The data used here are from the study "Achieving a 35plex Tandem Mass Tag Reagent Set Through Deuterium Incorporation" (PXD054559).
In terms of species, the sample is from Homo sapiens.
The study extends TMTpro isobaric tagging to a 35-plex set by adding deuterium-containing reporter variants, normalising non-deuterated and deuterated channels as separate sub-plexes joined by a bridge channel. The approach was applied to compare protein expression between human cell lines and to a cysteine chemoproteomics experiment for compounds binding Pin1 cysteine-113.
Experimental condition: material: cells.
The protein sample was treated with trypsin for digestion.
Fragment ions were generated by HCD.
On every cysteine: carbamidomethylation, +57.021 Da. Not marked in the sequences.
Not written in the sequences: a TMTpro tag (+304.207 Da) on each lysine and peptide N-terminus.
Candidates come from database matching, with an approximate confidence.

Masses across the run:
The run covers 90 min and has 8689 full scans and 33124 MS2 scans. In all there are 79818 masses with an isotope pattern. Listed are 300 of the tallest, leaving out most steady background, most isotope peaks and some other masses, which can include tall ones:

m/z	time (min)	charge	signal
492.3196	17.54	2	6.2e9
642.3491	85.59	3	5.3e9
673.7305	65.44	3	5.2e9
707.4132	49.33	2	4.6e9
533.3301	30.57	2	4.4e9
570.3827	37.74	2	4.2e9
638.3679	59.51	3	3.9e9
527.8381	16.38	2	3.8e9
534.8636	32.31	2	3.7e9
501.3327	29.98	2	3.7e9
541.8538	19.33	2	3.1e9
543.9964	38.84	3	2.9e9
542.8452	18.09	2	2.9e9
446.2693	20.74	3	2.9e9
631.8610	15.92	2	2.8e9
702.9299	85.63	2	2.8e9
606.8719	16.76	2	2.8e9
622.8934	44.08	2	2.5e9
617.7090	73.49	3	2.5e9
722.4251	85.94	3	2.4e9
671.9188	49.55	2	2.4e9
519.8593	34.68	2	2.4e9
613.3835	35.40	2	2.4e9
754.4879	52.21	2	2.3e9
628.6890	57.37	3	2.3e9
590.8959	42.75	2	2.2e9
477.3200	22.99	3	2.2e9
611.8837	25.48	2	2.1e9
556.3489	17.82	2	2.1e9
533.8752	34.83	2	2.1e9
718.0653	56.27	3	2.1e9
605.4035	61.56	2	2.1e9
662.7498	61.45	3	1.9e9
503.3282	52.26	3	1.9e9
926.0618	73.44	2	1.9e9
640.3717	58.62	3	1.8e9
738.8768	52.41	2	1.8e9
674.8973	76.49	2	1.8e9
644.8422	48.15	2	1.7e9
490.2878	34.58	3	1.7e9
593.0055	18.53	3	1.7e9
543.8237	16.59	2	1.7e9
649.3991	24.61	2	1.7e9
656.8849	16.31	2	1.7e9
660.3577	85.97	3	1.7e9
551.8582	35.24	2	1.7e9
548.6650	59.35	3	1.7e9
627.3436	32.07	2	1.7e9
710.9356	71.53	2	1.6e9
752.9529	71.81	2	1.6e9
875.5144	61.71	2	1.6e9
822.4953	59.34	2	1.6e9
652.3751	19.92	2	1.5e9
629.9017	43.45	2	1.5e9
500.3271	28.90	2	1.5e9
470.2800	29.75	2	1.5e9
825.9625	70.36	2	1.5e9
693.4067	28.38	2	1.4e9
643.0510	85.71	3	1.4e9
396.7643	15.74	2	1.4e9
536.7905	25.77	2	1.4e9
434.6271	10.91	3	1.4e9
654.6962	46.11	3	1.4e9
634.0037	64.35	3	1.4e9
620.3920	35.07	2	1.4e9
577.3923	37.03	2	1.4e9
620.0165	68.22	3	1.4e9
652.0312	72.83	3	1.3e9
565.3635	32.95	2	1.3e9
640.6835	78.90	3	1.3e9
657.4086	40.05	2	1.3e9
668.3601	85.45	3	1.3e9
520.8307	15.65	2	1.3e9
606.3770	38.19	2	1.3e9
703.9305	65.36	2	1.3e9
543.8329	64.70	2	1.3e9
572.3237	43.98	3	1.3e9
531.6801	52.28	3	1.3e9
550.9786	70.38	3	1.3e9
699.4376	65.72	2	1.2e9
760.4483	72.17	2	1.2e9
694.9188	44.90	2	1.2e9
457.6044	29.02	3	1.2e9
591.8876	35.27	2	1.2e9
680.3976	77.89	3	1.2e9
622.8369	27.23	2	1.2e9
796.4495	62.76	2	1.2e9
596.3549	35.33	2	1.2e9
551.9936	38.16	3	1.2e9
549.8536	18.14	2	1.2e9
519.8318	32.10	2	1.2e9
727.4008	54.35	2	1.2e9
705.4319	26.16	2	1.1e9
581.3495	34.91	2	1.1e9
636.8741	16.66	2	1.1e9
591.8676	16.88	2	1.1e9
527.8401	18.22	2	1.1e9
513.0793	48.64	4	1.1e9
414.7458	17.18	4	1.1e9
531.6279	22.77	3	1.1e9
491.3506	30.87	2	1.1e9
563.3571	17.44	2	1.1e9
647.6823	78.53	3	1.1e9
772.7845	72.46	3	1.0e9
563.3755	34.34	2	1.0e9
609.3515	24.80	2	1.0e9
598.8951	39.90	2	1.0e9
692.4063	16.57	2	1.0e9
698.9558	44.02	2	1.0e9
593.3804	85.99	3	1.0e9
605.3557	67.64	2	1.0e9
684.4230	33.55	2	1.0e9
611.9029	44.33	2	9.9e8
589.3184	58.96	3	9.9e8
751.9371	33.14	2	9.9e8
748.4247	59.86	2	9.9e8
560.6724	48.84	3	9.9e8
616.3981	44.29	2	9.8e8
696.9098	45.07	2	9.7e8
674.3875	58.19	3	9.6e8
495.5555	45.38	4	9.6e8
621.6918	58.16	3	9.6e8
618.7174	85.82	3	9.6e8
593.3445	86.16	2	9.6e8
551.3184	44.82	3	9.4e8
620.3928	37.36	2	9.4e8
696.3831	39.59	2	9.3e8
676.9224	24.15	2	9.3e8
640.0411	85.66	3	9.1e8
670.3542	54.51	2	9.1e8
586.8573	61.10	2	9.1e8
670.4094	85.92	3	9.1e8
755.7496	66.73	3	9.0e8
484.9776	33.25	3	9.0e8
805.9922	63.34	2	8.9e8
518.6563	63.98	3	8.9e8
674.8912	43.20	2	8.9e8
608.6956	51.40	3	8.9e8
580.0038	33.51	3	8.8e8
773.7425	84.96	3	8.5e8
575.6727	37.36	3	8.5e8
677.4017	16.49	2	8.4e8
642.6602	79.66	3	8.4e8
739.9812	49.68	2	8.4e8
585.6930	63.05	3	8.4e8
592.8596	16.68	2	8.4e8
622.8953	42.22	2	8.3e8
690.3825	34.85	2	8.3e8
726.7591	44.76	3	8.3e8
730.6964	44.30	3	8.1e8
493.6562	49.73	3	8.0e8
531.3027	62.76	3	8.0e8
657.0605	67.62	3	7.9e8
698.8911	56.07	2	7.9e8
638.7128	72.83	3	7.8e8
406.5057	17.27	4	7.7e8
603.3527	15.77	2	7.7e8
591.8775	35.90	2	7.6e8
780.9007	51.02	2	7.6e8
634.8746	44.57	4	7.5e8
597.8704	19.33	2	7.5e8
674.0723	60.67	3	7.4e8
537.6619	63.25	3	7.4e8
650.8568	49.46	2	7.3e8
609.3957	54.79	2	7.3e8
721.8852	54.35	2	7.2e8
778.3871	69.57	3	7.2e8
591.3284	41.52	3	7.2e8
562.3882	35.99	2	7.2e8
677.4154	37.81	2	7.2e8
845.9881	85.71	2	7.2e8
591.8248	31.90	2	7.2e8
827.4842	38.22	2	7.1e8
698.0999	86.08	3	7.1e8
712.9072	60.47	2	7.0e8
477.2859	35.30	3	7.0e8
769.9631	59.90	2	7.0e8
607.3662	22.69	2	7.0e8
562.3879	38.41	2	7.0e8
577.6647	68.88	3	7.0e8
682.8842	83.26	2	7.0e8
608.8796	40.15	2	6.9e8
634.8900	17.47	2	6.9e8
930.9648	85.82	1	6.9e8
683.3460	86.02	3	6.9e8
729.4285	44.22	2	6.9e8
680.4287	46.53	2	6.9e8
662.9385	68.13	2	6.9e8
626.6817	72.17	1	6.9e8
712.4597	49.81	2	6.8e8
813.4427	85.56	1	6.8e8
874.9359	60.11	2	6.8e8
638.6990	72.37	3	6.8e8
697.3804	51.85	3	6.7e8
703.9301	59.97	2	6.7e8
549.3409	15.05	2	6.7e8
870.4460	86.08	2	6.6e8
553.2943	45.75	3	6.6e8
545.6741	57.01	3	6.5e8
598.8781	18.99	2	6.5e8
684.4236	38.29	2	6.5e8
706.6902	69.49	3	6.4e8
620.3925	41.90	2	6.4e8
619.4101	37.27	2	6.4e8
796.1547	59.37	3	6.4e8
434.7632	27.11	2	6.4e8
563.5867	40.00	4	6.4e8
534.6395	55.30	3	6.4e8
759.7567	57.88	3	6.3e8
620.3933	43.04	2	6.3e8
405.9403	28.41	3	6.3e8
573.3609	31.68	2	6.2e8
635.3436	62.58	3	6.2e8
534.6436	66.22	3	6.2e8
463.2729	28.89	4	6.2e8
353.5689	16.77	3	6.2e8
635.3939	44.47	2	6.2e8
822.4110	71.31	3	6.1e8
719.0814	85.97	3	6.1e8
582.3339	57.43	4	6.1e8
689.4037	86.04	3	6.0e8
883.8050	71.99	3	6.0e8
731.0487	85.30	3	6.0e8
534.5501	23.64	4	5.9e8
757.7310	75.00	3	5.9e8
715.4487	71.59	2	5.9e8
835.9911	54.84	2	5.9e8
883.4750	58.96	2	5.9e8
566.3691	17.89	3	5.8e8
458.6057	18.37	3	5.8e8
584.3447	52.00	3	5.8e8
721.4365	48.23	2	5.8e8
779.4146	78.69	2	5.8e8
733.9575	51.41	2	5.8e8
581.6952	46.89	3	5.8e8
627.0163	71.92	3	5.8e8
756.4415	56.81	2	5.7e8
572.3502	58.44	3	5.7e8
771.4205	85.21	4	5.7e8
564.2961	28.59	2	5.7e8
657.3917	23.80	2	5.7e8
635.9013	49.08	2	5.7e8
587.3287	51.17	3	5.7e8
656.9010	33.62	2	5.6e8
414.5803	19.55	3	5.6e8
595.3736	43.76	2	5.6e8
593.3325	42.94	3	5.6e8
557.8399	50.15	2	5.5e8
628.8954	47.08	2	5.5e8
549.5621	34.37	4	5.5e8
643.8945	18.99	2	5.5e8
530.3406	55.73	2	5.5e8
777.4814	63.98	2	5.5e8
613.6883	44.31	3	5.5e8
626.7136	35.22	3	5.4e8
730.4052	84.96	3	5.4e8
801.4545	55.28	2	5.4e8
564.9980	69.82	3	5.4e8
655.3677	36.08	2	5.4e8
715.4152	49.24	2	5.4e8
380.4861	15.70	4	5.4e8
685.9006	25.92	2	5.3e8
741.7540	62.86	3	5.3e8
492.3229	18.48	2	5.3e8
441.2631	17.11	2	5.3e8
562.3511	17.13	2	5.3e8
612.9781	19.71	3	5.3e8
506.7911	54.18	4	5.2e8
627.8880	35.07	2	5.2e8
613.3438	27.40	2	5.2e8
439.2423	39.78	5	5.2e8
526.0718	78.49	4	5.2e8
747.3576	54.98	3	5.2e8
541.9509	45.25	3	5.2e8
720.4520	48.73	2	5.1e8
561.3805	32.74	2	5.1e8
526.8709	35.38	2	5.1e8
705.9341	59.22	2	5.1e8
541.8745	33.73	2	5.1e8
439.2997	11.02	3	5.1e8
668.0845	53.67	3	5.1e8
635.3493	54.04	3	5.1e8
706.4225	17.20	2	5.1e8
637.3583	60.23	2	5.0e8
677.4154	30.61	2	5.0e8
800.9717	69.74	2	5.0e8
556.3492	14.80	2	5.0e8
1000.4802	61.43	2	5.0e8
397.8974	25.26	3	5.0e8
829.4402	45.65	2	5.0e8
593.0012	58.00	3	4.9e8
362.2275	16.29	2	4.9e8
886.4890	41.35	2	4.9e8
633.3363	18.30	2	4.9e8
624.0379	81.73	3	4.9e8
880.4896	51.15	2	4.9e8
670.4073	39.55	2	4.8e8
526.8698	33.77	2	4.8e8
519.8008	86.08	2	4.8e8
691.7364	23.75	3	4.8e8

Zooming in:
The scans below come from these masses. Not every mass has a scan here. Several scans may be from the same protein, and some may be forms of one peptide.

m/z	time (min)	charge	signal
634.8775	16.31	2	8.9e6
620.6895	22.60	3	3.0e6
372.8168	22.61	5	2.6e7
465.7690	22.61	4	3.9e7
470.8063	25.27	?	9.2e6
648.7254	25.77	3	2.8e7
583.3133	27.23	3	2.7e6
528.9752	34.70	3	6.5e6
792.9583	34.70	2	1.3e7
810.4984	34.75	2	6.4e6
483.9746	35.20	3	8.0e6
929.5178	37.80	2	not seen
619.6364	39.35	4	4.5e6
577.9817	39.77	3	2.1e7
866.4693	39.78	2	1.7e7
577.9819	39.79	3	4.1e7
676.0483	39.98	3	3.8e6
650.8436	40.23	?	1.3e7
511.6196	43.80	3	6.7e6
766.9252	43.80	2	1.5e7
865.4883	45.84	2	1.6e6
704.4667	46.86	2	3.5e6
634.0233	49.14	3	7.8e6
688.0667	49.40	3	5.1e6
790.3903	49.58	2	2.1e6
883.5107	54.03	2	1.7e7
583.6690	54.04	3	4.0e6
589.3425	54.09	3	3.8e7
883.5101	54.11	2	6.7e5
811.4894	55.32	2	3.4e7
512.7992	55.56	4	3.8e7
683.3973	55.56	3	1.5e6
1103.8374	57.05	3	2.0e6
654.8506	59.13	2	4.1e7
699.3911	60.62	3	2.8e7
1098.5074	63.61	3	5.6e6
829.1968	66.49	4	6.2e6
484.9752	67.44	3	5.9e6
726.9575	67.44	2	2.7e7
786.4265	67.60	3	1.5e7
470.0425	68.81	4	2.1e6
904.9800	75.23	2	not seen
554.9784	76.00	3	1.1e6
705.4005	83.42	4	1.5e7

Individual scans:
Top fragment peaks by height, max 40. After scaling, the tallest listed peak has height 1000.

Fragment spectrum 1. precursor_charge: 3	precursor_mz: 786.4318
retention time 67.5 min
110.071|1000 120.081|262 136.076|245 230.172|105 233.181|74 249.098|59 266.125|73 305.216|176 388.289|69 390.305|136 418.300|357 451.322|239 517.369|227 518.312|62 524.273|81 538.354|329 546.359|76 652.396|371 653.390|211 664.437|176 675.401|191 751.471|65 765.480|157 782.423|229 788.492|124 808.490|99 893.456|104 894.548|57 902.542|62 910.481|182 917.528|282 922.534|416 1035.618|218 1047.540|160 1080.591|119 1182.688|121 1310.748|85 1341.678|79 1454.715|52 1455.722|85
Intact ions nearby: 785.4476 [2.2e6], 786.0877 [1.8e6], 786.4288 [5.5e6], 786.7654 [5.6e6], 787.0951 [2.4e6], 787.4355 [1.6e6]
Top hit: IVFSGNLFQHQEDSK, 0.99
Source protein: Protein Niban 2 (NIBAN2, Q96TA1)
Ions assigned: {"imm(H)": 110.071, "imm(F)": 120.081, "internal QH": 266.125, "intact tag": 305.216, "a(1)": 390.305, "b(1)": 418.300, "y(1)": 451.322, "b(2)": 517.369, "y(6)++": 524.273, "y(2)": 538.354, "b(3)": 664.437, "b(4)": 751.471, "y(4)": 782.423, "b(5)": 808.490, "y(5)-NH3": 893.456, "y(5)": 910.481, "b(6)": 922.534, "b(7)": 1035.618, "y(6)": 1047.540, "b(8)": 1182.688, "b(9)": 1310.748}

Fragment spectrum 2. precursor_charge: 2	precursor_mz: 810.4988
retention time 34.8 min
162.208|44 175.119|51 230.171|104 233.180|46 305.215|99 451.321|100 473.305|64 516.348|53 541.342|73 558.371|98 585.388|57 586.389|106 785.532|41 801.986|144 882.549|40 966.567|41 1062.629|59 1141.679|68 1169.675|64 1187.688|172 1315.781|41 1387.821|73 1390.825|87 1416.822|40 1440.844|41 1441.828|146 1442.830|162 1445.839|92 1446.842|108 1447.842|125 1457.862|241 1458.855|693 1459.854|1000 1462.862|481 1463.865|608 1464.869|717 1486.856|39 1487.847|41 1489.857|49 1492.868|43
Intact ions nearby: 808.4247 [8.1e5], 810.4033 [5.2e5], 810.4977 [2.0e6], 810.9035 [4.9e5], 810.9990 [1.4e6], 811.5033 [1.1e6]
Top hit: PRPLNTWK, 0.35
Source protein: RNA-binding protein 14 (RBM14, Q96PK6), if the peptide is right
Ions assigned: {"intact tag": 305.215, "y(1)": 451.321, "b(2)-NH3": 541.342, "b(2)": 558.371, "precursor-NH3++": 801.986, "b(5)": 882.549, "b(6)-NH3": 966.567, "y(6)": 1062.629, "a(7)": 1141.679, "b(7)": 1169.675}

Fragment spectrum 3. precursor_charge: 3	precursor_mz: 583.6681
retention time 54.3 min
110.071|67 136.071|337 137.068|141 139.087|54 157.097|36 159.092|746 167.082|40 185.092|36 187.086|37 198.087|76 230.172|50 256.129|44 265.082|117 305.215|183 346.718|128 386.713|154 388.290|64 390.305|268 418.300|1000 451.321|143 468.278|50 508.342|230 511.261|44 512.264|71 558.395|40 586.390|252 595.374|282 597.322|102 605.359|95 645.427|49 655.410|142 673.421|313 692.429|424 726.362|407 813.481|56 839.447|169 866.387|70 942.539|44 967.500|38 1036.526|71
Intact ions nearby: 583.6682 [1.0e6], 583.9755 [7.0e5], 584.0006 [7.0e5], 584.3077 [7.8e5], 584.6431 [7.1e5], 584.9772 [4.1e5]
Top hit: IPASWTN[Ammonia-loss]PSGK, 0.75
Source protein: Tripeptidyl-peptidase 2 (TPP2, P29144), if the peptide is right
Ions assigned: {"internal PS-CO": 157.097, "imm(W)": 159.092, "internal PS-H2O": 167.082, "internal PS": 185.092, "internal PAS": 256.129, "intact tag": 305.215, "y(4)++": 346.718, "y(5)-NH3++": 386.713, "a(1)": 390.305, "b(1)": 418.300, "y(1)": 451.321, "y(2)": 508.342, "a(3)": 558.395, "b(3)": 586.390, "y(3)": 595.374, "a(4)": 645.427, "b(4)-H2O": 655.410, "b(4)": 673.421, "y(4)": 692.429, "b(6)-H2O": 942.539}

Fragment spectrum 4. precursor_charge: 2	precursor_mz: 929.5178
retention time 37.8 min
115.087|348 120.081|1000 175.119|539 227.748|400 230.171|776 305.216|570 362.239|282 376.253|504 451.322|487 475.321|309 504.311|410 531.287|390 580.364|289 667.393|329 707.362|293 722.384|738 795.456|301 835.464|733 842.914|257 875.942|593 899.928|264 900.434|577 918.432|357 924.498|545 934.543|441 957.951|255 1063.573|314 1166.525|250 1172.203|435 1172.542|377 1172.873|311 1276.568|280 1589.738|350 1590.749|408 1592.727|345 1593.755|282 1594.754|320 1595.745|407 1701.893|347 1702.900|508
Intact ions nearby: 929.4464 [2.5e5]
Top hit: AQSMLVEQSEK, 0.99
Source protein: Dual serine/threonine and tyrosine protein kinase (DSTYK, Q6XUX3)
Ions assigned: {"intact tag": 305.216, "b(1)": 376.253, "y(1)": 451.322, "b(2)": 504.311, "y(2)": 580.364, "y(3)": 667.393, "b(4)": 722.384, "y(4)": 795.456, "b(5)": 835.464, "y(5)": 924.498, "b(6)": 934.543, "b(7)": 1063.573}

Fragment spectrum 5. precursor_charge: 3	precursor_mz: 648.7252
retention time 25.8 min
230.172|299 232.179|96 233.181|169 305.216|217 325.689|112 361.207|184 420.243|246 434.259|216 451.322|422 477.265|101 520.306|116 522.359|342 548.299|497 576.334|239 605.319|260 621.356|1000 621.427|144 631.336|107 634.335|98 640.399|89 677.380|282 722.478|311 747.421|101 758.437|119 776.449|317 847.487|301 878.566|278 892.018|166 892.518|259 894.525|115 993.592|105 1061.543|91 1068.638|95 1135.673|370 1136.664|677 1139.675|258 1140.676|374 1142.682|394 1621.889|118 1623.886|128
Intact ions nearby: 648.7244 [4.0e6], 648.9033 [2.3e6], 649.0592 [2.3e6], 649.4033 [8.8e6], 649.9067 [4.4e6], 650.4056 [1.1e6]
Top hit: EEALQADKK, 0.90
Source protein: E3 ubiquitin-protein ligase UBR4 (UBR4, Q5T4S7)
Ions assigned: {"intact tag": 305.216, "b(1)": 434.259, "y(1)": 451.322, "b(3)": 634.335, "b(4)": 747.421, "b(7)": 1061.543}

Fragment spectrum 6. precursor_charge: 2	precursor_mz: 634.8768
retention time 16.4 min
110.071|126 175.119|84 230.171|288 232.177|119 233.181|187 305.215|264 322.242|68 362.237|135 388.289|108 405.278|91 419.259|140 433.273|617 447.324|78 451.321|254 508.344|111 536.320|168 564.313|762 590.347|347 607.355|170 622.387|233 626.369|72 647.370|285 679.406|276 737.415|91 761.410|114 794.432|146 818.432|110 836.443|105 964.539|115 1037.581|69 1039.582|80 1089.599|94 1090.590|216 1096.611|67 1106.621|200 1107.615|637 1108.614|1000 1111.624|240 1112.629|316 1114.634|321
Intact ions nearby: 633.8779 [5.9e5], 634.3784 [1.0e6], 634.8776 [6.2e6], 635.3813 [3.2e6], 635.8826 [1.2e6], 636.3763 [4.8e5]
Top hit: GIDGNGK, 0.99
Source protein: E3 ubiquitin-protein ligase UBR4 (UBR4, Q5T4S7)
Ions assigned: {"intact tag": 305.215, "b(1)": 362.237, "a(2)": 447.324, "y(1)": 451.321, "y(2)": 508.344, "b(3)": 590.347, "y(3)": 622.387, "precursor-NH3++": 626.369, "b(4)": 647.370, "y(4)": 679.406, "b(5)": 761.410, "y(5)": 794.432, "b(6)": 818.432}

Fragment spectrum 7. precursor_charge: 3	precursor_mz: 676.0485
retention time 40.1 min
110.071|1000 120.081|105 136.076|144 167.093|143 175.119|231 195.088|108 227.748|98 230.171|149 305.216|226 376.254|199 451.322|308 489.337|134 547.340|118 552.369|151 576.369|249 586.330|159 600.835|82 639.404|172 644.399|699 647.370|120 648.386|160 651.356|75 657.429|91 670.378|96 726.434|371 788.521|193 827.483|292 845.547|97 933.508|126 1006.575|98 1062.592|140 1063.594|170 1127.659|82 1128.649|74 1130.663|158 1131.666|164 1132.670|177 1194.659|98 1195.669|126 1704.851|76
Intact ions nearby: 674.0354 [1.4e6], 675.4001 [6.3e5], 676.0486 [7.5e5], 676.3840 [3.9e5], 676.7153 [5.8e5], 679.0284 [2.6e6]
Top hit: ALSVLGCGHTSSTK, 0.99
Source protein: E3 ubiquitin-protein ligase UBR4 (UBR4, Q5T4S7)
Ions assigned: {"imm(H)": 110.071, "internal GH-CO": 167.093, "internal GH": 195.088, "intact tag": 305.216, "b(1)": 376.254, "y(1)": 451.322, "b(2)": 489.337, "y(2)": 552.369, "b(3)": 576.369, "y(3)": 639.404, "b(4)-H2O": 657.429, "precursor-NH3+++": 670.378, "y(4)": 726.434, "b(5)": 788.521, "y(5)": 827.483, "b(6)": 845.547, "b(8)": 1062.592, "b(8) iso1": 1063.594}

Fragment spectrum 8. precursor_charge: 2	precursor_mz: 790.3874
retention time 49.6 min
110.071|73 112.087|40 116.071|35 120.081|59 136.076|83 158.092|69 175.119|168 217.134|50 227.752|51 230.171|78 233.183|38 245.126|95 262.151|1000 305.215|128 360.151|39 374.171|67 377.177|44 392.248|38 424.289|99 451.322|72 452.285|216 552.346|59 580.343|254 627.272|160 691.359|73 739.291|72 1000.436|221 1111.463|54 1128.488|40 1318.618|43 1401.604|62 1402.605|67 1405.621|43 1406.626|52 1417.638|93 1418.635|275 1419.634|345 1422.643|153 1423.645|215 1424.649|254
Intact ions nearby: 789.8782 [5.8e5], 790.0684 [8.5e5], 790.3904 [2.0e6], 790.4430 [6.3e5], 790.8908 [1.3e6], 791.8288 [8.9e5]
Top hit: FQPFESYDSR, 0.99
Source protein: A-kinase anchor protein 8 (AKAP8, O43823)
Ions assigned: {"imm(R-NH3)": 112.087, "imm(F)": 120.081, "imm(Y)": 136.076, "y(1)-NH3": 158.092, "y(1)": 175.119, "y(2)-NH3": 245.126, "y(2)": 262.151, "intact tag": 305.215, "y(3)-NH3": 360.151, "internal PFE": 374.171, "y(3)": 377.177, "a(1)": 424.289, "b(1)": 452.285, "a(2)": 552.346, "b(2)": 580.343, "y(5)": 627.272, "y(6)-NH3": 739.291, "y(8)": 1000.436, "y(9)-NH3": 1111.463, "y(9)": 1128.488, "b(8)": 1318.618}

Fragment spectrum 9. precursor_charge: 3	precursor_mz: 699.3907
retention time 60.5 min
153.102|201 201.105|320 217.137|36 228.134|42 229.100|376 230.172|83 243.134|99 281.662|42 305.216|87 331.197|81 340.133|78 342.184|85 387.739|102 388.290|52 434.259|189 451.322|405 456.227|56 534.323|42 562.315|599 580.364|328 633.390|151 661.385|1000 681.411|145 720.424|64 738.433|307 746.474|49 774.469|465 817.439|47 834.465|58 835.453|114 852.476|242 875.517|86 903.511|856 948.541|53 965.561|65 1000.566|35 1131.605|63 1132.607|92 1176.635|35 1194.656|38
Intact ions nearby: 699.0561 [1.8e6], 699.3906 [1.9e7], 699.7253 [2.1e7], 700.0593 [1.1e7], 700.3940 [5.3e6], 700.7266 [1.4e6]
Top hit: EQVLEPMLNGTEK, 0.99
Source protein: DNA topoisomerase 2-alpha (TOP2A, P11388)
Ions assigned: {"internal PM-CO": 201.105, "internal QV": 228.134, "internal PM": 229.100, "internal LE": 243.134, "intact tag": 305.216, "internal PML": 342.184, "b(1)": 434.259, "y(1)": 451.322, "internal PMLN": 456.227, "a(2)": 534.323, "b(2)": 562.315, "y(2)": 580.364, "a(3)": 633.390, "b(3)": 661.385, "y(3)": 681.411, "y(4)-H2O": 720.424, "y(4)": 738.433, "a(4)": 746.474, "b(4)": 774.469, "y(5)-H2O": 834.465, "y(5)-NH3": 835.453, "y(5)": 852.476, "a(5)": 875.517, "b(5)": 903.511, "y(6)-NH3": 948.541, "y(6)": 965.561, "b(6)": 1000.566, "b(7)": 1131.605, "y(8)-NH3": 1176.635}

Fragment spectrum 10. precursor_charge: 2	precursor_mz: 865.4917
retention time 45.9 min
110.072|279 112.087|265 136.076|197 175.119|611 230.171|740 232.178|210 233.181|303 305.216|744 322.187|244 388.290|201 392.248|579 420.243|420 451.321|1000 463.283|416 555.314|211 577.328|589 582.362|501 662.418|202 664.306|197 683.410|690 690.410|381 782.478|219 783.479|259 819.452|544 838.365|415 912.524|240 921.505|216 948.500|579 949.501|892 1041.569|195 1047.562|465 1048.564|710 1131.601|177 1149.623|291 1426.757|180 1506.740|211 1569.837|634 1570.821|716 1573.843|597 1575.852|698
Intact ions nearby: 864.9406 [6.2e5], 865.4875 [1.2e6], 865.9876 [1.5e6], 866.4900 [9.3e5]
Top hit: SANLEEVTMK, 0.99
Source protein: Protein DEK (DEK, P35659)
Ions assigned: {"intact tag": 305.216, "b(1)": 392.248, "y(1)": 451.321, "b(2)": 463.283, "b(3)": 577.328, "y(2)": 582.362, "a(4)": 662.418, "y(3)": 683.410, "b(4)": 690.410, "y(4)": 782.478, "b(5)": 819.452, "b(6)": 948.500, "b(7)": 1047.562}

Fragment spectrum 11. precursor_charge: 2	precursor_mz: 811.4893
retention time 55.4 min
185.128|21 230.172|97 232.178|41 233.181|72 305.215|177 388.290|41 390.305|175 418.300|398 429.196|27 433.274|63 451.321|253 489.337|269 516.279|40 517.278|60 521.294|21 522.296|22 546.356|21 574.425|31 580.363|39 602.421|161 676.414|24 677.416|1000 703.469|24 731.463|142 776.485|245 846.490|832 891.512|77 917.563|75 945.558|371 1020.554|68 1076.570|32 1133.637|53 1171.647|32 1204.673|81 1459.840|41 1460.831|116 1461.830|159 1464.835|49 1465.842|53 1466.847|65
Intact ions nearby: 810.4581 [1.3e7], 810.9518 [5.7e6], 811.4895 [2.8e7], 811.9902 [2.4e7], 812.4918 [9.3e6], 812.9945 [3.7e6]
Top hit: IALEDVPEK, 0.99
Source protein: mRNA cap guanine-N(7) methyltransferase (RNMT, O43148)
Ions assigned: {"internal AL": 185.128, "intact tag": 305.215, "a(1)": 390.305, "b(1)": 418.300, "internal ALED": 429.196, "y(1)": 451.321, "b(2)": 489.337, "a(3)": 574.425, "y(2)": 580.363, "b(3)": 602.421, "y(3)": 677.416, "a(4)": 703.469, "b(4)": 731.463, "y(4)": 776.485, "b(5)": 846.490, "y(5)": 891.512, "a(6)": 917.563, "b(6)": 945.558, "y(6)": 1020.554, "y(7)": 1133.637, "b(8)": 1171.647, "y(8)": 1204.673}

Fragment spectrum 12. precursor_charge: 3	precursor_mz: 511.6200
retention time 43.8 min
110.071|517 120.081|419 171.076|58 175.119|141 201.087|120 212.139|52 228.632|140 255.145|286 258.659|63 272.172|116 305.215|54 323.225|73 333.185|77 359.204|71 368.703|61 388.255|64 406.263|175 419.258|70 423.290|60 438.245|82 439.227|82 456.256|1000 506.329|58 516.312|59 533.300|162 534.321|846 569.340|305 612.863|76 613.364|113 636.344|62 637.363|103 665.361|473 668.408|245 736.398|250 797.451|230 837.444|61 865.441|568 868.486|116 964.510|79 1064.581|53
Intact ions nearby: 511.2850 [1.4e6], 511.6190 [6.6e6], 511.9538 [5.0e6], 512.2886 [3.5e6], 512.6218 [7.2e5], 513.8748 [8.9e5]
Top hit: TQMAEVLPSPR, 0.99
Source protein: DNA topoisomerase 2-alpha (TOP2A, P11388)
Ions assigned: {"y(1)": 175.119, "internal AE": 201.087, "y(4)++": 228.632, "y(2)-NH3": 255.145, "y(2)": 272.172, "intact tag": 305.215, "y(3)": 359.204, "b(1)": 406.263, "y(4)-H2O": 438.245, "y(4)-NH3": 439.227, "y(4)": 456.256, "a(2)": 506.329, "b(2)-H2O": 516.312, "b(2)": 534.321, "y(5)": 569.340, "a(3)": 637.363, "b(3)": 665.361, "y(6)": 668.408, "b(4)": 736.398, "y(7)": 797.451, "a(5)": 837.444, "b(5)": 865.441, "y(8)": 868.486, "b(6)": 964.510}

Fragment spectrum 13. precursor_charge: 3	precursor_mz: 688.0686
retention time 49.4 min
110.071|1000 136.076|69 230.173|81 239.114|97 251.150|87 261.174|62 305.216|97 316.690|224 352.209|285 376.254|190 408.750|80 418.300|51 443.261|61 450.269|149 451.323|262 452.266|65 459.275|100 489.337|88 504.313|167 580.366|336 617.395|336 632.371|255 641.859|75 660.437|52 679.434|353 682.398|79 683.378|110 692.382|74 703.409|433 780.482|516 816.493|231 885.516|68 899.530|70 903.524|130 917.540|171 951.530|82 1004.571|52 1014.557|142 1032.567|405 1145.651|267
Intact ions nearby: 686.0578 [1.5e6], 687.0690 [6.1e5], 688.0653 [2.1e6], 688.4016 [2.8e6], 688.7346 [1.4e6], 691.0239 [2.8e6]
Top hit: AQQALSELHTVEK, 0.99
Source protein: E3 ubiquitin-protein ligase UBR4 (UBR4, Q5T4S7)
Ions assigned: {"imm(H)": 110.071, "internal HT": 239.114, "internal LH": 251.150, "intact tag": 305.216, "b(1)": 376.254, "y(5)-H2O++": 450.269, "y(1)": 451.323, "y(5)++": 459.275, "b(2)": 504.313, "y(2)": 580.366, "b(3)": 632.371, "b(9)++": 641.859, "y(3)": 679.434, "precursor-NH3+++": 682.398, "b(10)-H2O++": 683.378, "b(10)++": 692.382, "b(4)": 703.409, "y(4)": 780.482, "b(5)": 816.493, "b(6)-H2O": 885.516, "y(5)-H2O": 899.530, "b(6)": 903.524, "y(5)": 917.540, "a(7)": 1004.571, "b(7)-H2O": 1014.557, "b(7)": 1032.567, "b(8)": 1145.651}

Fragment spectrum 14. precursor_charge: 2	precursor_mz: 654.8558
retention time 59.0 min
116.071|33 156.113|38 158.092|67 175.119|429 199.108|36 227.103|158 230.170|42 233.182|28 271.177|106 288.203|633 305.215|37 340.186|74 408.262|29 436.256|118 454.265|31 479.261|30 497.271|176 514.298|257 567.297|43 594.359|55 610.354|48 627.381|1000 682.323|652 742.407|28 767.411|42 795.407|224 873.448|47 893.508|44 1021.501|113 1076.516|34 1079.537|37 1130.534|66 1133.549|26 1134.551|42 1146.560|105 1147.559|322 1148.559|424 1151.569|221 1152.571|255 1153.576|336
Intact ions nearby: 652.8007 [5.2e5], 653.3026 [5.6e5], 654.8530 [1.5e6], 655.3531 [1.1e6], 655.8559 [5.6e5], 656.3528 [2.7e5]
Top hit: MMDIPEIR, 0.99
Source protein: Protein CMSS1 (CMSS1, Q9BQ75)
Ions assigned: {"y(1)-NH3": 158.092, "y(1)": 175.119, "internal PE-CO": 199.108, "internal PE": 227.103, "y(2)-NH3": 271.177, "y(2)": 288.203, "intact tag": 305.215, "internal IPE": 340.186, "a(1)": 408.262, "b(1)": 436.256, "y(4)-NH3": 497.271, "y(4)": 514.298, "b(2)": 567.297, "y(5)-NH3": 610.354, "y(5)": 627.381, "b(3)": 682.323, "y(6)": 742.407, "a(4)": 767.411, "b(4)": 795.407, "y(7)": 873.448, "b(6)": 1021.501}

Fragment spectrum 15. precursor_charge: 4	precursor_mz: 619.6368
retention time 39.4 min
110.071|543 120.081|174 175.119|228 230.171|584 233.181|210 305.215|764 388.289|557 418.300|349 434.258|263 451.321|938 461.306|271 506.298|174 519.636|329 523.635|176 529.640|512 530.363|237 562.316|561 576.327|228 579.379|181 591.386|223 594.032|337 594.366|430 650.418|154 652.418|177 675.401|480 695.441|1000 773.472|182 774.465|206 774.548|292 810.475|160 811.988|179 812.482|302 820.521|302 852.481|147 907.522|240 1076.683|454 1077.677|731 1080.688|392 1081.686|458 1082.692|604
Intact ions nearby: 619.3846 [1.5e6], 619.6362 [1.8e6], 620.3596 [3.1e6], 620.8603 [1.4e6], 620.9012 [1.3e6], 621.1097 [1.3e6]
Top hit: ETAKPKPDPFK as its M+1 isotope, 0.99
Source protein: A-kinase anchor protein 8 (AKAP8, O43823)
Ions assigned: {"imm(F)": 120.081, "intact tag": 305.215, "b(1)": 434.258, "y(1)": 451.321, "b(8)+++": 594.032, "b(8)+++ iso1": 594.366, "b(10)+++": 675.401, "y(3)": 695.441, "y(4)": 810.475, "y(5)": 907.522}

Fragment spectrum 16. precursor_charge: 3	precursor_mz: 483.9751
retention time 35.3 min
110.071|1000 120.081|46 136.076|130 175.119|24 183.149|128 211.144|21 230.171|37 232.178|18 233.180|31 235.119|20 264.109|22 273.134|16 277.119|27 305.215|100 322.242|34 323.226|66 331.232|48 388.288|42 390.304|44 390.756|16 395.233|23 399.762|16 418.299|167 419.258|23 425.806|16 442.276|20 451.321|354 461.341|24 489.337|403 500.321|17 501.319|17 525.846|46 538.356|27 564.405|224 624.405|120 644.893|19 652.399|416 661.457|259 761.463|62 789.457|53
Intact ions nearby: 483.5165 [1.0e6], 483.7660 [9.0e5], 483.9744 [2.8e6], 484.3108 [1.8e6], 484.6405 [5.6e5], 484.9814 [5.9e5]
Top hit: LAYHPLK, 0.99
Source protein: Protein Niban 2 (NIBAN2, Q96TA1)
Ions assigned: {"imm(H)": 110.071, "imm(Y)": 136.076, "internal PL-CO": 183.149, "internal PL": 211.144, "internal HP": 235.119, "intact tag": 305.215, "y(3)++": 331.232, "a(1)": 390.304, "b(4)++": 395.233, "y(4)++": 399.762, "b(1)": 418.299, "y(1)": 451.321, "a(2)": 461.341, "b(2)": 489.337, "y(2)": 564.405, "a(3)": 624.405, "b(3)": 652.399, "y(3)": 661.457, "a(4)": 761.463, "b(4)": 789.457}

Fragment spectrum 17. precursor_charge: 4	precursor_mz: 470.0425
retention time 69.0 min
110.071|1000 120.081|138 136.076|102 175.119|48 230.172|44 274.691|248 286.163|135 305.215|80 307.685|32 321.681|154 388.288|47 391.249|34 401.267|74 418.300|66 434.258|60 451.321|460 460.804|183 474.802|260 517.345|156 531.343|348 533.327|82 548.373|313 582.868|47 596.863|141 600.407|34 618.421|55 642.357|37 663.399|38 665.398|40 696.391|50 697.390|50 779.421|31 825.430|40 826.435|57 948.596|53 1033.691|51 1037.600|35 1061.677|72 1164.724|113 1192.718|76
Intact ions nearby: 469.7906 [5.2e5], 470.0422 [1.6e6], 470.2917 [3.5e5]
Top hit: RILNFLMHPK, 0.99
Source protein: Protein DEK (DEK, P35659)
Ions assigned: {"imm(H)": 110.071, "imm(F)": 120.081, "y(2)++": 274.691, "intact tag": 305.215, "b(4)++": 401.267, "y(1)": 451.321, "b(5)++": 474.802, "b(6)++": 531.343, "y(2)": 548.373, "b(7)++": 596.863, "b(8)++": 665.398, "b(5)": 948.596, "a(6)": 1033.691, "b(6)": 1061.677, "a(7)": 1164.724, "b(7)": 1192.718}

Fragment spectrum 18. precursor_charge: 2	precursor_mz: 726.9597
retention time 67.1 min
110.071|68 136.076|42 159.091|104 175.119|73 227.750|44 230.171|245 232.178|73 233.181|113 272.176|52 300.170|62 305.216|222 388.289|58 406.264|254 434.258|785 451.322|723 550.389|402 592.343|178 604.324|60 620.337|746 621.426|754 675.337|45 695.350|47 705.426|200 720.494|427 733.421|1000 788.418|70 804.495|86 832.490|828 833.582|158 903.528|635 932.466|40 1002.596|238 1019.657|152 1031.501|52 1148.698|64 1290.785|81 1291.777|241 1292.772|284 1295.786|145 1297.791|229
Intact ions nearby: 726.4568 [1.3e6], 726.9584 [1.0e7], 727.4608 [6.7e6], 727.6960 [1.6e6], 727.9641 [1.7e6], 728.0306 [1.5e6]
Top hit: EWLVAVK, 0.99
Source protein: Procollagen galactosyltransferase 1 (COLGALT1, Q8NBJ5)
Ions assigned: {"imm(W)": 159.091, "internal WL-CO": 272.176, "internal WL": 300.170, "intact tag": 305.216, "a(1)": 406.264, "b(1)": 434.258, "y(1)": 451.322, "y(2)": 550.389, "a(2)": 592.343, "b(2)": 620.337, "y(3)": 621.426, "a(3)": 705.426, "y(4)": 720.494, "b(3)": 733.421, "a(4)": 804.495, "b(4)": 832.490, "y(5)": 833.582, "b(5)": 903.528, "b(6)": 1002.596, "y(6)": 1019.657}

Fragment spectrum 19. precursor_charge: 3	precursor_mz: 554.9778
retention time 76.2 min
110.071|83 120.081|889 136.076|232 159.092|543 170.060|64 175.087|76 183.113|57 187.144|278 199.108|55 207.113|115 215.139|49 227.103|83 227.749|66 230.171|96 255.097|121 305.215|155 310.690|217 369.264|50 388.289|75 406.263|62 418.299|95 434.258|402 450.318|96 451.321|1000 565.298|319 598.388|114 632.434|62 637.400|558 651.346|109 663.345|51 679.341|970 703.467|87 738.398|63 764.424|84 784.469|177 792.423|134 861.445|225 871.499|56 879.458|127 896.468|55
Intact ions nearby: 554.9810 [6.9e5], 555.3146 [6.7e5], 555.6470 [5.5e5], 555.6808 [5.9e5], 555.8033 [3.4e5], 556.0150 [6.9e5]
Top hit: EMNISFWK, 0.99
Source protein: Cytoskeleton-associated protein 2-like (CKAP2L, Q8IYA6)
Ions assigned: {"imm(F)": 120.081, "imm(W)": 159.092, "intact tag": 305.215, "y(2)-NH3++": 310.690, "a(1)": 406.263, "b(1)": 434.258, "y(1)": 451.321, "b(2)": 565.298, "y(2)": 637.400, "a(3)": 651.346, "b(3)": 679.341, "y(3)": 784.469, "b(4)": 792.423, "b(5)-H2O": 861.445, "y(4)": 871.499, "b(5)": 879.458}

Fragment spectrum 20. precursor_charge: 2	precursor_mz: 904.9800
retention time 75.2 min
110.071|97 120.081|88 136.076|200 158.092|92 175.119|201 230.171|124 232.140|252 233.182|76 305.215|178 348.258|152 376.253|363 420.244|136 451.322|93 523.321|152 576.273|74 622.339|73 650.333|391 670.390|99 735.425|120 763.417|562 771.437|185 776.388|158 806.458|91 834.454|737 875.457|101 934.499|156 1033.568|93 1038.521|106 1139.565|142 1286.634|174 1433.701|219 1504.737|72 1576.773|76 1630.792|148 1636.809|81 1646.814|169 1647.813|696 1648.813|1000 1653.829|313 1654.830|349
Top hit: AFFTYVSLSQEGR, 0.99
Source protein: Cytosolic acyl coenzyme A thioester hydrolase (ACOT7, O00154)
Ions assigned: {"imm(F)": 120.081, "imm(Y)": 136.076, "y(1)-NH3": 158.092, "y(1)": 175.119, "y(2)": 232.140, "intact tag": 305.215, "a(1)": 348.258, "b(1)": 376.253, "b(2)": 523.321, "y(5)": 576.273, "b(3)": 670.390, "b(4)": 771.437, "y(7)": 776.388, "y(8)": 875.457, "b(5)": 934.499, "b(6)": 1033.568, "y(9)": 1038.521, "y(10)": 1139.565, "y(11)": 1286.634, "y(12)": 1433.701}

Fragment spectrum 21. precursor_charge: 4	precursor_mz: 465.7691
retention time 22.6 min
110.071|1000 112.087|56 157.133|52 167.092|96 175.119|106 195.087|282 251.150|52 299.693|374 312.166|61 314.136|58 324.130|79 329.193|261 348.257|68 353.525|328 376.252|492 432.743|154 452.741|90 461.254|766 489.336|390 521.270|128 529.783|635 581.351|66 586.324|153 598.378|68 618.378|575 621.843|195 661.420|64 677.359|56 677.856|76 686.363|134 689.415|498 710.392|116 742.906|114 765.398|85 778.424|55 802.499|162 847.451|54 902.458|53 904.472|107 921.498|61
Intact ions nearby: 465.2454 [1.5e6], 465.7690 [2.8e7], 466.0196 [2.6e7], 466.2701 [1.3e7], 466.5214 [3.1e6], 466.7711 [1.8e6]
Top hit: AIEALHGHELRPGR, 0.99
Source protein: RNA-binding protein 14 (RBM14, Q96PK6)
Ions assigned: {"imm(H)": 110.071, "imm(R-NH3)": 112.087, "internal HG-CO": 167.092, "y(1)": 175.119, "internal HG": 195.087, "internal LH": 251.150, "y(5)++": 299.693, "y(3)-NH3": 312.166, "internal GHE": 324.130, "y(3)": 329.193, "a(1)": 348.257, "y(9)+++": 353.525, "b(1)": 376.252, "y(7)++": 432.743, "y(8)-NH3++": 452.741, "y(8)++": 461.254, "b(2)": 489.336, "y(9)-NH3++": 521.270, "y(9)++": 529.783, "y(5)-NH3": 581.351, "y(10)++": 586.324, "y(5)": 598.378, "b(3)": 618.378, "y(11)++": 621.843, "a(4)": 661.420, "y(12)-H2O++": 677.359, "y(12)-NH3++": 677.856, "y(12)++": 686.363, "b(4)": 689.415, "y(6)-NH3": 710.392, "y(13)++": 742.906, "b(5)": 802.499, "y(7)-NH3": 847.451, "y(8)-NH3": 904.472, "y(8)": 921.498}

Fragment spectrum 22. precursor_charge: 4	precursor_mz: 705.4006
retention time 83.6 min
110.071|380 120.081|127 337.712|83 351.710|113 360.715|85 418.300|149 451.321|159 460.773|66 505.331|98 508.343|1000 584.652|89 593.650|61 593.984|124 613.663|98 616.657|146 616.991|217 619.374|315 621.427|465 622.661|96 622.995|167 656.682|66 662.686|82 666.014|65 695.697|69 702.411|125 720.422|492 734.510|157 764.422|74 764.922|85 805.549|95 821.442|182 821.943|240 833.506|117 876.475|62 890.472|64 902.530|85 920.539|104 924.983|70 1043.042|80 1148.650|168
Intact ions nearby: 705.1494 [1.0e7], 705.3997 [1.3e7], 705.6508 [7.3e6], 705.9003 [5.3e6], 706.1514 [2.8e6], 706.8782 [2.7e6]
Top hit: LSNTLSLDIHENHSFALLGK as its M+1 isotope, 0.90; alternatively LSNTLSLDIHEN[Deamidated]HSFALLGK, 0.05
Source protein: Tripeptidyl-peptidase 2 (TPP2, P29144)
Ions assigned for the leading candidate: {"imm(H)": 110.071, "imm(F)": 120.081, "b(1)": 418.300, "y(1)": 451.321, "b(2)": 505.331, "y(2)": 508.343, "b(13)+++": 593.650, "b(13)+++ iso1": 593.984, "b(3)": 619.374, "y(3)": 621.427, "b(14)+++": 622.661, "b(14)+++ iso1": 622.995, "b(4)-H2O": 702.411, "b(4)": 720.422, "y(4)": 734.510, "b(11)++": 764.422, "b(11)++ iso1": 764.922, "y(5)": 805.549, "b(12)++": 821.442, "b(12)++ iso1": 821.943, "b(5)": 833.506, "b(6)-H2O": 902.530, "b(6)": 920.539, "b(14)-NH3++": 924.983, "b(8)": 1148.650}

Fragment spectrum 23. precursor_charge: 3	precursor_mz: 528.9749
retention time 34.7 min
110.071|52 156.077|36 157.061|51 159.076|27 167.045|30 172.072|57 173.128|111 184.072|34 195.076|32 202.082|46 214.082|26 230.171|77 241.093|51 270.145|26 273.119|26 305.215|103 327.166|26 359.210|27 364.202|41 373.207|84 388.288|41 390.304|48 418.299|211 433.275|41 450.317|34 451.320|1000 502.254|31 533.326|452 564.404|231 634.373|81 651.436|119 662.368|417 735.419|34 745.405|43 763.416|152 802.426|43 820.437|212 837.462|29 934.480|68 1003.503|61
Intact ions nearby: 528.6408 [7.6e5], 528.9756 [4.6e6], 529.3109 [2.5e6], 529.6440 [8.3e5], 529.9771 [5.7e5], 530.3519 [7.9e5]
Top hit: LDETGNSLK, 0.99
Source protein: DNA topoisomerase 2-alpha (TOP2A, P11388)
Ions assigned: {"internal TG": 159.076, "internal GN": 172.072, "internal NS-H2O": 184.072, "internal NS": 202.082, "internal TGN": 273.119, "intact tag": 305.215, "a(1)": 390.304, "b(1)": 418.299, "y(1)": 451.320, "b(2)": 533.326, "y(2)": 564.404, "a(3)": 634.373, "y(3)": 651.436, "b(3)": 662.368, "a(4)": 735.419, "b(4)-H2O": 745.405, "b(4)": 763.416, "b(5)-H2O": 802.426, "b(5)": 820.437, "b(6)": 934.480, "b(7)-H2O": 1003.503}

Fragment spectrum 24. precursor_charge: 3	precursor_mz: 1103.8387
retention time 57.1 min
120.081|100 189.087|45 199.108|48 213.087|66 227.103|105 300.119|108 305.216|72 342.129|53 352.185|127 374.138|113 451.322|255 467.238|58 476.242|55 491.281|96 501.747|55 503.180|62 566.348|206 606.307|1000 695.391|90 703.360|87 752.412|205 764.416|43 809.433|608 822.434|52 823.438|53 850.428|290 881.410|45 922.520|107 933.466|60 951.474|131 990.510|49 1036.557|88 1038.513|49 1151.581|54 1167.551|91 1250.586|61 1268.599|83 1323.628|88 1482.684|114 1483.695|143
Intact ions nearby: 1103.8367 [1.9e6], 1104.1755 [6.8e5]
Top hit: GEDPFTSETVDPEM[Oxidation]EGDDNLGGEDK as its M+2 isotope, 0.98
Source protein: A-kinase anchor protein 8 (AKAP8, O43823)
Ions assigned: {"imm(F)": 120.081, "internal TS": 189.087, "internal PE-CO": 199.108, "internal DP": 213.087, "internal PE": 227.103, "intact tag": 305.216, "internal EDP": 342.129, "internal PEM[Oxidation]": 374.138, "y(1)": 451.322, "b(2)": 491.281, "internal PEM[Oxidation]E": 503.180, "y(2)": 566.348, "b(3)": 606.307, "y(3)": 695.391, "b(4)": 703.360, "y(4)": 752.412, "y(5)": 809.433, "a(5)": 822.434, "a(5) iso1": 823.438, "b(5)": 850.428, "y(6)": 922.520, "b(6)-H2O": 933.466, "b(6)": 951.474, "y(7)": 1036.557, "b(7)": 1038.513, "y(8)": 1151.581, "b(8)": 1167.551, "b(9)-H2O": 1250.586, "b(9)": 1268.599, "y(10)": 1323.628, "b(11)": 1482.684, "b(11) iso1": 1483.695}

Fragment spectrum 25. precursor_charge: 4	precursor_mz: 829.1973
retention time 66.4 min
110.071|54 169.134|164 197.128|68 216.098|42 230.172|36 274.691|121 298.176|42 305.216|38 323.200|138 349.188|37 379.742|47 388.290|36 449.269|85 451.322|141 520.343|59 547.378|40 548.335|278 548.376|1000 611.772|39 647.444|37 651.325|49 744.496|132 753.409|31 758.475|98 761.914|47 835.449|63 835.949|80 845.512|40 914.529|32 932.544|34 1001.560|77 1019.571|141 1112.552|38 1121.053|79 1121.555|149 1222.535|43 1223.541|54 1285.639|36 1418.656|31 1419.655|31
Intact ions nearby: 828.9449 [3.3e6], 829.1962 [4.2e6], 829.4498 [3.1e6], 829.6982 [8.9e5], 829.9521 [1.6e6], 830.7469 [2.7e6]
Top hit: GSVPLSSSPPATHFPDETEITNPVPK as its M+1 isotope, 0.90; alternatively GSVPLSSSPPATHFPDETEITN[Deamidated]PVPK, 0.05
Source protein: DNA topoisomerase 2-alpha (TOP2A, P11388)
Ions assigned for the leading candidate: {"imm(H)": 110.071, "internal VP-CO": 169.134, "internal VP": 197.128, "internal TN": 216.098, "y(2)++": 274.691, "internal PLS": 298.176, "intact tag": 305.216, "b(2)": 449.269, "y(1)": 451.322, "a(3)": 520.343, "b(3)": 548.335, "y(2)": 548.376, "y(3)": 647.444, "internal PPATHF": 651.325, "y(4)": 744.496, "b(5)": 758.475, "b(13)++": 761.914, "b(14)++": 835.449, "b(14)++ iso1": 835.949, "b(6)": 845.512, "b(7)-H2O": 914.529, "b(7)": 932.544, "b(8)-H2O": 1001.560, "b(8)": 1019.571, "b(19)++": 1121.053, "b(19)++ iso1": 1121.555}

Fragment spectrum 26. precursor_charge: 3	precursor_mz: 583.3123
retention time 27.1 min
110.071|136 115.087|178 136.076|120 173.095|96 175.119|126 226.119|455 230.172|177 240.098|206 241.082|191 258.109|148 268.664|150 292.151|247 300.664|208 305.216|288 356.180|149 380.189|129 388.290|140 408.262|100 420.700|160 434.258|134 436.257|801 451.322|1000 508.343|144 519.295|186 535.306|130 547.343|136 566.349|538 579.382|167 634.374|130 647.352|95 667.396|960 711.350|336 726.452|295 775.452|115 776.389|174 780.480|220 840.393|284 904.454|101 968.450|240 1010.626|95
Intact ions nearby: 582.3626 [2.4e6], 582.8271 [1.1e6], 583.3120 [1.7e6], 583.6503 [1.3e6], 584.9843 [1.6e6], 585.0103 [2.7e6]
Top hit: MM[Oxidation]QEQITDK, 0.98
Source protein: Pre-mRNA-splicing factor CWC22 homolog (CWC22, Q9HCG8)
Ions assigned: {"internal QE-H2O": 240.098, "internal QE": 258.109, "intact tag": 305.216, "a(1)": 408.262, "b(1)": 436.257, "y(1)": 451.322, "y(6)++": 519.295, "y(2)": 566.349, "b(3)-CH4SO": 647.352, "y(3)": 667.396, "b(3)": 711.350, "y(4)": 780.480, "b(4)": 840.393, "b(5)-CH4SO": 904.454, "b(5)": 968.450}

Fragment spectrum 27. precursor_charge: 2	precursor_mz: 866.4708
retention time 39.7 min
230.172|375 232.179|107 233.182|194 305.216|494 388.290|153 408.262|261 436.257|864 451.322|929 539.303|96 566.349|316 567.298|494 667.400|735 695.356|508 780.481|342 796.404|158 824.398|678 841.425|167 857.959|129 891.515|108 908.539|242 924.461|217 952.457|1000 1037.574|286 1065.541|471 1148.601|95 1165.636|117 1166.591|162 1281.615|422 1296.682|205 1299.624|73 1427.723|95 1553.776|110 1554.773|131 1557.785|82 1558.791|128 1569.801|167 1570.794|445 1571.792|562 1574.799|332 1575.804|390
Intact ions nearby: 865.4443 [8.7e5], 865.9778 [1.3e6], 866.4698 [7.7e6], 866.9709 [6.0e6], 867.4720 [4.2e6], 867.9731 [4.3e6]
Relative to scan 26, this peptide measures about 15.99 Da lighter. The peaks in common include scan 26's b(1), y(1), y(2), y(3) and y(4). Shifted by that mass: that scan's b(3) to 695.356, b(4) to 824.398, b(5) to 952.457.
Top hit: MMQEQITDK, 0.99
Source protein: Pre-mRNA-splicing factor CWC22 homolog (CWC22, Q9HCG8)
Ions assigned: {"intact tag": 305.216, "a(1)": 408.262, "b(1)": 436.257, "y(1)": 451.322, "a(2)": 539.303, "y(2)": 566.349, "b(2)": 567.298, "y(3)": 667.400, "b(3)": 695.356, "y(4)": 780.481, "a(4)": 796.404, "b(4)": 824.398, "precursor-NH3++": 857.959, "y(5)-NH3": 891.515, "y(5)": 908.539, "a(5)": 924.461, "b(5)": 952.457, "y(6)": 1037.574, "b(6)": 1065.541, "y(7)": 1165.636, "b(7)": 1166.591, "b(8)": 1281.615, "y(8)": 1296.682}

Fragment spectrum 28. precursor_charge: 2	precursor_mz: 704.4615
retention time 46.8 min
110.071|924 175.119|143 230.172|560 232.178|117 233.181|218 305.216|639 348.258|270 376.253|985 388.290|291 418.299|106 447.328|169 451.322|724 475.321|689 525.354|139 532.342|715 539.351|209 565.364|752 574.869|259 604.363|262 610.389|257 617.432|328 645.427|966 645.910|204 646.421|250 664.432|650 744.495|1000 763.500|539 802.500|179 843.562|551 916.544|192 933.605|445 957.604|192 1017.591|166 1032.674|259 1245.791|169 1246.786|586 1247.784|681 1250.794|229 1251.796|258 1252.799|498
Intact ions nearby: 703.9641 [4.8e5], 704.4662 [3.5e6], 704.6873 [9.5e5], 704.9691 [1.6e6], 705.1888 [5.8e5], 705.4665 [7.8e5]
Top hit: AVGIVVNK, 0.99
Source protein: Large ribosomal subunit protein eL21 (RPL21, P46778)
Ions assigned: {"intact tag": 305.216, "a(1)": 348.258, "b(1)": 376.253, "a(2)": 447.328, "y(1)": 451.322, "b(2)": 475.321, "b(3)": 532.342, "y(2)": 565.364, "a(4)": 617.432, "b(4)": 645.427, "y(3)-H2O": 646.421, "y(3)": 664.432, "b(5)": 744.495, "y(4)": 763.500, "b(6)": 843.562, "y(6)": 933.605, "b(7)": 957.604, "y(7)": 1032.674}

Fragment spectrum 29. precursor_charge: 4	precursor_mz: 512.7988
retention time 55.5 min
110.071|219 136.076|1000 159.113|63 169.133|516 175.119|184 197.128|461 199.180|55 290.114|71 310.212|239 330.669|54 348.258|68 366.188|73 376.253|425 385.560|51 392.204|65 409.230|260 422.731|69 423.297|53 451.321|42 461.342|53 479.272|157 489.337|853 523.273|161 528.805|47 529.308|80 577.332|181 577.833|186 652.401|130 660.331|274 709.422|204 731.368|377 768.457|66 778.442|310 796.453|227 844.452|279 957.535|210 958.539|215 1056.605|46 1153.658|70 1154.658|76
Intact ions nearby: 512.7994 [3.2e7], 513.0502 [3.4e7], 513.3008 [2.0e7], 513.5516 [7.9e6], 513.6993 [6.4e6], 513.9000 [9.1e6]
Top hit: ALYGSVPVLLAHNPHR, 0.99
Source protein: Neutral alpha-glucosidase AB (GANAB, Q14697)
Ions assigned: {"imm(H)": 110.071, "imm(Y)": 136.076, "internal VP-CO": 169.133, "y(1)": 175.119, "internal VP": 197.128, "internal PVL": 310.212, "y(5)++": 330.669, "a(1)": 348.258, "y(6)++": 366.188, "b(1)": 376.253, "y(3)-NH3": 392.204, "y(3)": 409.230, "y(7)++": 422.731, "internal PVLL": 423.297, "a(2)": 461.342, "y(8)++": 479.272, "b(2)": 489.337, "y(4)": 523.273, "y(9)++": 528.805, "y(10)++": 577.332, "y(10)++ iso1": 577.833, "b(3)": 652.401, "y(5)": 660.331, "b(4)": 709.422, "y(6)": 731.368, "a(5)": 768.457, "b(5)-H2O": 778.442, "b(5)": 796.453, "y(7)": 844.452, "y(8)": 957.535, "y(8) iso1": 958.539, "y(9)": 1056.605, "y(10)": 1153.658, "y(10) iso1": 1154.658}

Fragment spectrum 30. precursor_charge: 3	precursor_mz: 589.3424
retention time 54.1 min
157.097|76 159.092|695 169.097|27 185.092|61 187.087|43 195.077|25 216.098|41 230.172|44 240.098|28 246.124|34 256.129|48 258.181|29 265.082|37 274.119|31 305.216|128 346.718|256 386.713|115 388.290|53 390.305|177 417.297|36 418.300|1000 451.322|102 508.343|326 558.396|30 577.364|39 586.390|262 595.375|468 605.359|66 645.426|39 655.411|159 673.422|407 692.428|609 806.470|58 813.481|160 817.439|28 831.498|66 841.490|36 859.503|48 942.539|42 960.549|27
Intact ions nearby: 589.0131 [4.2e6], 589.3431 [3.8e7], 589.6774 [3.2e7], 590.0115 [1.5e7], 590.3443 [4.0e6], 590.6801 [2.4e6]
Top hit: IPASWTNPSGK, 0.99
Source protein: Tripeptidyl-peptidase 2 (TPP2, P29144)
Ions assigned: {"internal PS-CO": 157.097, "imm(W)": 159.092, "internal PA": 169.097, "internal PS": 185.092, "internal TN": 216.098, "internal SW-CO": 246.124, "internal PAS": 256.129, "internal SW": 274.119, "intact tag": 305.216, "y(4)++": 346.718, "a(1)": 390.305, "b(1)": 418.300, "y(1)": 451.322, "y(2)": 508.343, "a(3)": 558.396, "y(3)-H2O": 577.364, "b(3)": 586.390, "y(3)": 595.375, "a(4)": 645.426, "b(4)-H2O": 655.411, "b(4)": 673.422, "y(4)": 692.428, "y(5)": 806.470, "b(5)-H2O": 841.490, "b(5)": 859.503, "b(6)-H2O": 942.539, "b(6)": 960.549}

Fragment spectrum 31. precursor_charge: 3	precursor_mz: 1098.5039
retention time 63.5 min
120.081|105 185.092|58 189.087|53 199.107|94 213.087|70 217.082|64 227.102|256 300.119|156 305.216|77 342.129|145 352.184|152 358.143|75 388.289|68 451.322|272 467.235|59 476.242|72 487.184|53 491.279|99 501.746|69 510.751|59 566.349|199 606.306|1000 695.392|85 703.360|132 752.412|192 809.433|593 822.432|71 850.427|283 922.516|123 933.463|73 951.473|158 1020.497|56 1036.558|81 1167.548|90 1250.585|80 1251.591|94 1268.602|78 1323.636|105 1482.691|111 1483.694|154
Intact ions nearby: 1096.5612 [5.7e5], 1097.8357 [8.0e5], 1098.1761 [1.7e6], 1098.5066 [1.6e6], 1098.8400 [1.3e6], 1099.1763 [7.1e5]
Top hit: GEDPFTSETVDPEMEGDDNLGGEDK as its M+2 isotope, 0.99
Source protein: A-kinase anchor protein 8 (AKAP8, O43823)
Ions assigned: {"imm(F)": 120.081, "internal DP-CO": 185.092, "internal TS": 189.087, "internal PE-CO": 199.107, "internal DP": 213.087, "internal SE": 217.082, "internal PE": 227.102, "intact tag": 305.216, "internal EDP": 342.129, "internal PEM": 358.143, "y(1)": 451.322, "internal PEME": 487.184, "b(2)": 491.279, "y(2)": 566.349, "b(3)": 606.306, "y(3)": 695.392, "b(4)": 703.360, "y(4)": 752.412, "y(5)": 809.433, "a(5)": 822.432, "b(5)": 850.427, "y(6)": 922.516, "b(6)-H2O": 933.463, "b(6)": 951.473, "b(7)-H2O": 1020.497, "y(7)": 1036.558, "b(8)": 1167.548, "b(9)-H2O": 1250.585, "b(9)-H2O iso1": 1251.591, "b(9)": 1268.602, "y(10)": 1323.636, "b(11)": 1482.691, "b(11) iso1": 1483.694}

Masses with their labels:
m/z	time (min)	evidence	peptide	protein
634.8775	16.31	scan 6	GIDGNGK	UBR4
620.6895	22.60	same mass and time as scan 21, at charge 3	AIEALHGHELRPGR	RBM14
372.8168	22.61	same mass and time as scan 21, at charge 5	AIEALHGHELRPGR	RBM14
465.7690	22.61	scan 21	AIEALHGHELRPGR	RBM14
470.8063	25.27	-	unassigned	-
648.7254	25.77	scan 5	EEALQADKK	UBR4
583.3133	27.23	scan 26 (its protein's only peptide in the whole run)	MM[Oxidation]QEQITDK	CWC22 (rests on one peptide)
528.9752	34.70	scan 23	LDETGNSLK	TOP2A
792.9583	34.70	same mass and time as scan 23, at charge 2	LDETGNSLK	TOP2A
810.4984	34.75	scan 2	PRPLNTWK (only a guess)	RBM14, if the peptide is right
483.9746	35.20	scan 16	LAYHPLK	NIBAN2
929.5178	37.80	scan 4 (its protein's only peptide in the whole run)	AQSMLVEQSEK	DSTYK (rests on one peptide)
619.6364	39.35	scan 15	ETAKPKPDPFK as its M+1 isotope	AKAP8
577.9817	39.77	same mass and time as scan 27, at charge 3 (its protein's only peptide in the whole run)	MMQEQITDK	CWC22 (rests on one peptide)
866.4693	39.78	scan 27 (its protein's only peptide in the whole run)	MMQEQITDK	CWC22 (rests on one peptide)
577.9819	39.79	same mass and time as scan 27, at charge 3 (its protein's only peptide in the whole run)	MMQEQITDK	CWC22 (rests on one peptide)
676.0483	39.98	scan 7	ALSVLGCGHTSSTK	UBR4
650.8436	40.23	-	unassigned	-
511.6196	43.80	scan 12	TQMAEVLPSPR	TOP2A
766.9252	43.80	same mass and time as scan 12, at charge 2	TQMAEVLPSPR	TOP2A
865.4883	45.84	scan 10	SANLEEVTMK	DEK
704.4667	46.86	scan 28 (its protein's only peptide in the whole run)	AVGIVVNK	RPL21 (rests on one peptide)
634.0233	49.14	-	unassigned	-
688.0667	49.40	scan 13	AQQALSELHTVEK	UBR4
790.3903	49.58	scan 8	FQPFESYDSR	AKAP8
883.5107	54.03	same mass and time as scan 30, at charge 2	IPASWTNPSGK	TPP2
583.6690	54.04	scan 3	IPASWTN[Ammonia-loss]PSGK (uncertain)	TPP2, if the peptide is right
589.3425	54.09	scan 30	IPASWTNPSGK	TPP2
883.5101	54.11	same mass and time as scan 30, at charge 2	IPASWTNPSGK	TPP2
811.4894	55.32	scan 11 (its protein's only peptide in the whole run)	IALEDVPEK	RNMT (rests on one peptide)
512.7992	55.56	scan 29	ALYGSVPVLLAHNPHR	GANAB
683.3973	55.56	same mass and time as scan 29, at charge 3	ALYGSVPVLLAHNPHR	GANAB
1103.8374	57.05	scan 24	GEDPFTSETVDPEM[Oxidation]EGDDNLGGEDK as its M+2 isotope	AKAP8
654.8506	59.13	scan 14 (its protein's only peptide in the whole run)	MMDIPEIR	CMSS1 (rests on one peptide)
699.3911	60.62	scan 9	EQVLEPMLNGTEK	TOP2A
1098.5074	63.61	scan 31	GEDPFTSETVDPEMEGDDNLGGEDK as its M+2 isotope	AKAP8
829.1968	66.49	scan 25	GSVPLSSSPPATHFPDETEITNPVPK as its M+1 isotope	TOP2A
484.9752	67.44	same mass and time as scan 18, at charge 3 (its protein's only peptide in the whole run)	EWLVAVK	COLGALT1 (rests on one peptide)
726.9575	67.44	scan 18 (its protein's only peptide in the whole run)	EWLVAVK	COLGALT1 (rests on one peptide)
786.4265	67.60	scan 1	IVFSGNLFQHQEDSK	NIBAN2
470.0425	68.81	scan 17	RILNFLMHPK	DEK
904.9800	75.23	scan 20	AFFTYVSLSQEGR	ACOT7
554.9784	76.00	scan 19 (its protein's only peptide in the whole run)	EMNISFWK	CKAP2L (rests on one peptide)
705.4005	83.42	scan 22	LSNTLSLDIHENHSFALLGK as its M+1 isotope	TPP2

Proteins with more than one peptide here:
- Scans 1 and 16: 2 peptides of Protein Niban 2 (NIBAN2, Q96TA1). These scans cover residues 69-83 and 395-401 of its 746 residues.
- Scans 5, 6, 7 and 13: 4 peptides of E3 ubiquitin-protein ligase UBR4 (UBR4, Q5T4S7). These scans cover residues 1838-1850, 2392-2400, 3858-3871 and 4079-4085 of its 5183 residues.
- Scans 8, 15, 24 and 31: 3 peptides of A-kinase anchor protein 8 (AKAP8, O43823). These scans cover residues 128-137, 455-465 and 542-566 of its 692 residues.
- Scans 9, 12, 23 and 25: 4 peptides of DNA topoisomerase 2-alpha (TOP2A, P11388). These scans cover residues 279-287, 937-949, 1205-1215 and 1386-1411 of its 1531 residues.
- Scans 10 and 17: 2 peptides of Protein DEK (DEK, P35659). These scans cover residues 178-187 and 335-344 of its 375 residues.
- Scans 22 and 30: 2 peptides of Tripeptidyl-peptidase 2 (TPP2, P29144). These scans cover residues 99-109 and 914-933 of its 1249 residues. Scan 3 may belong here too.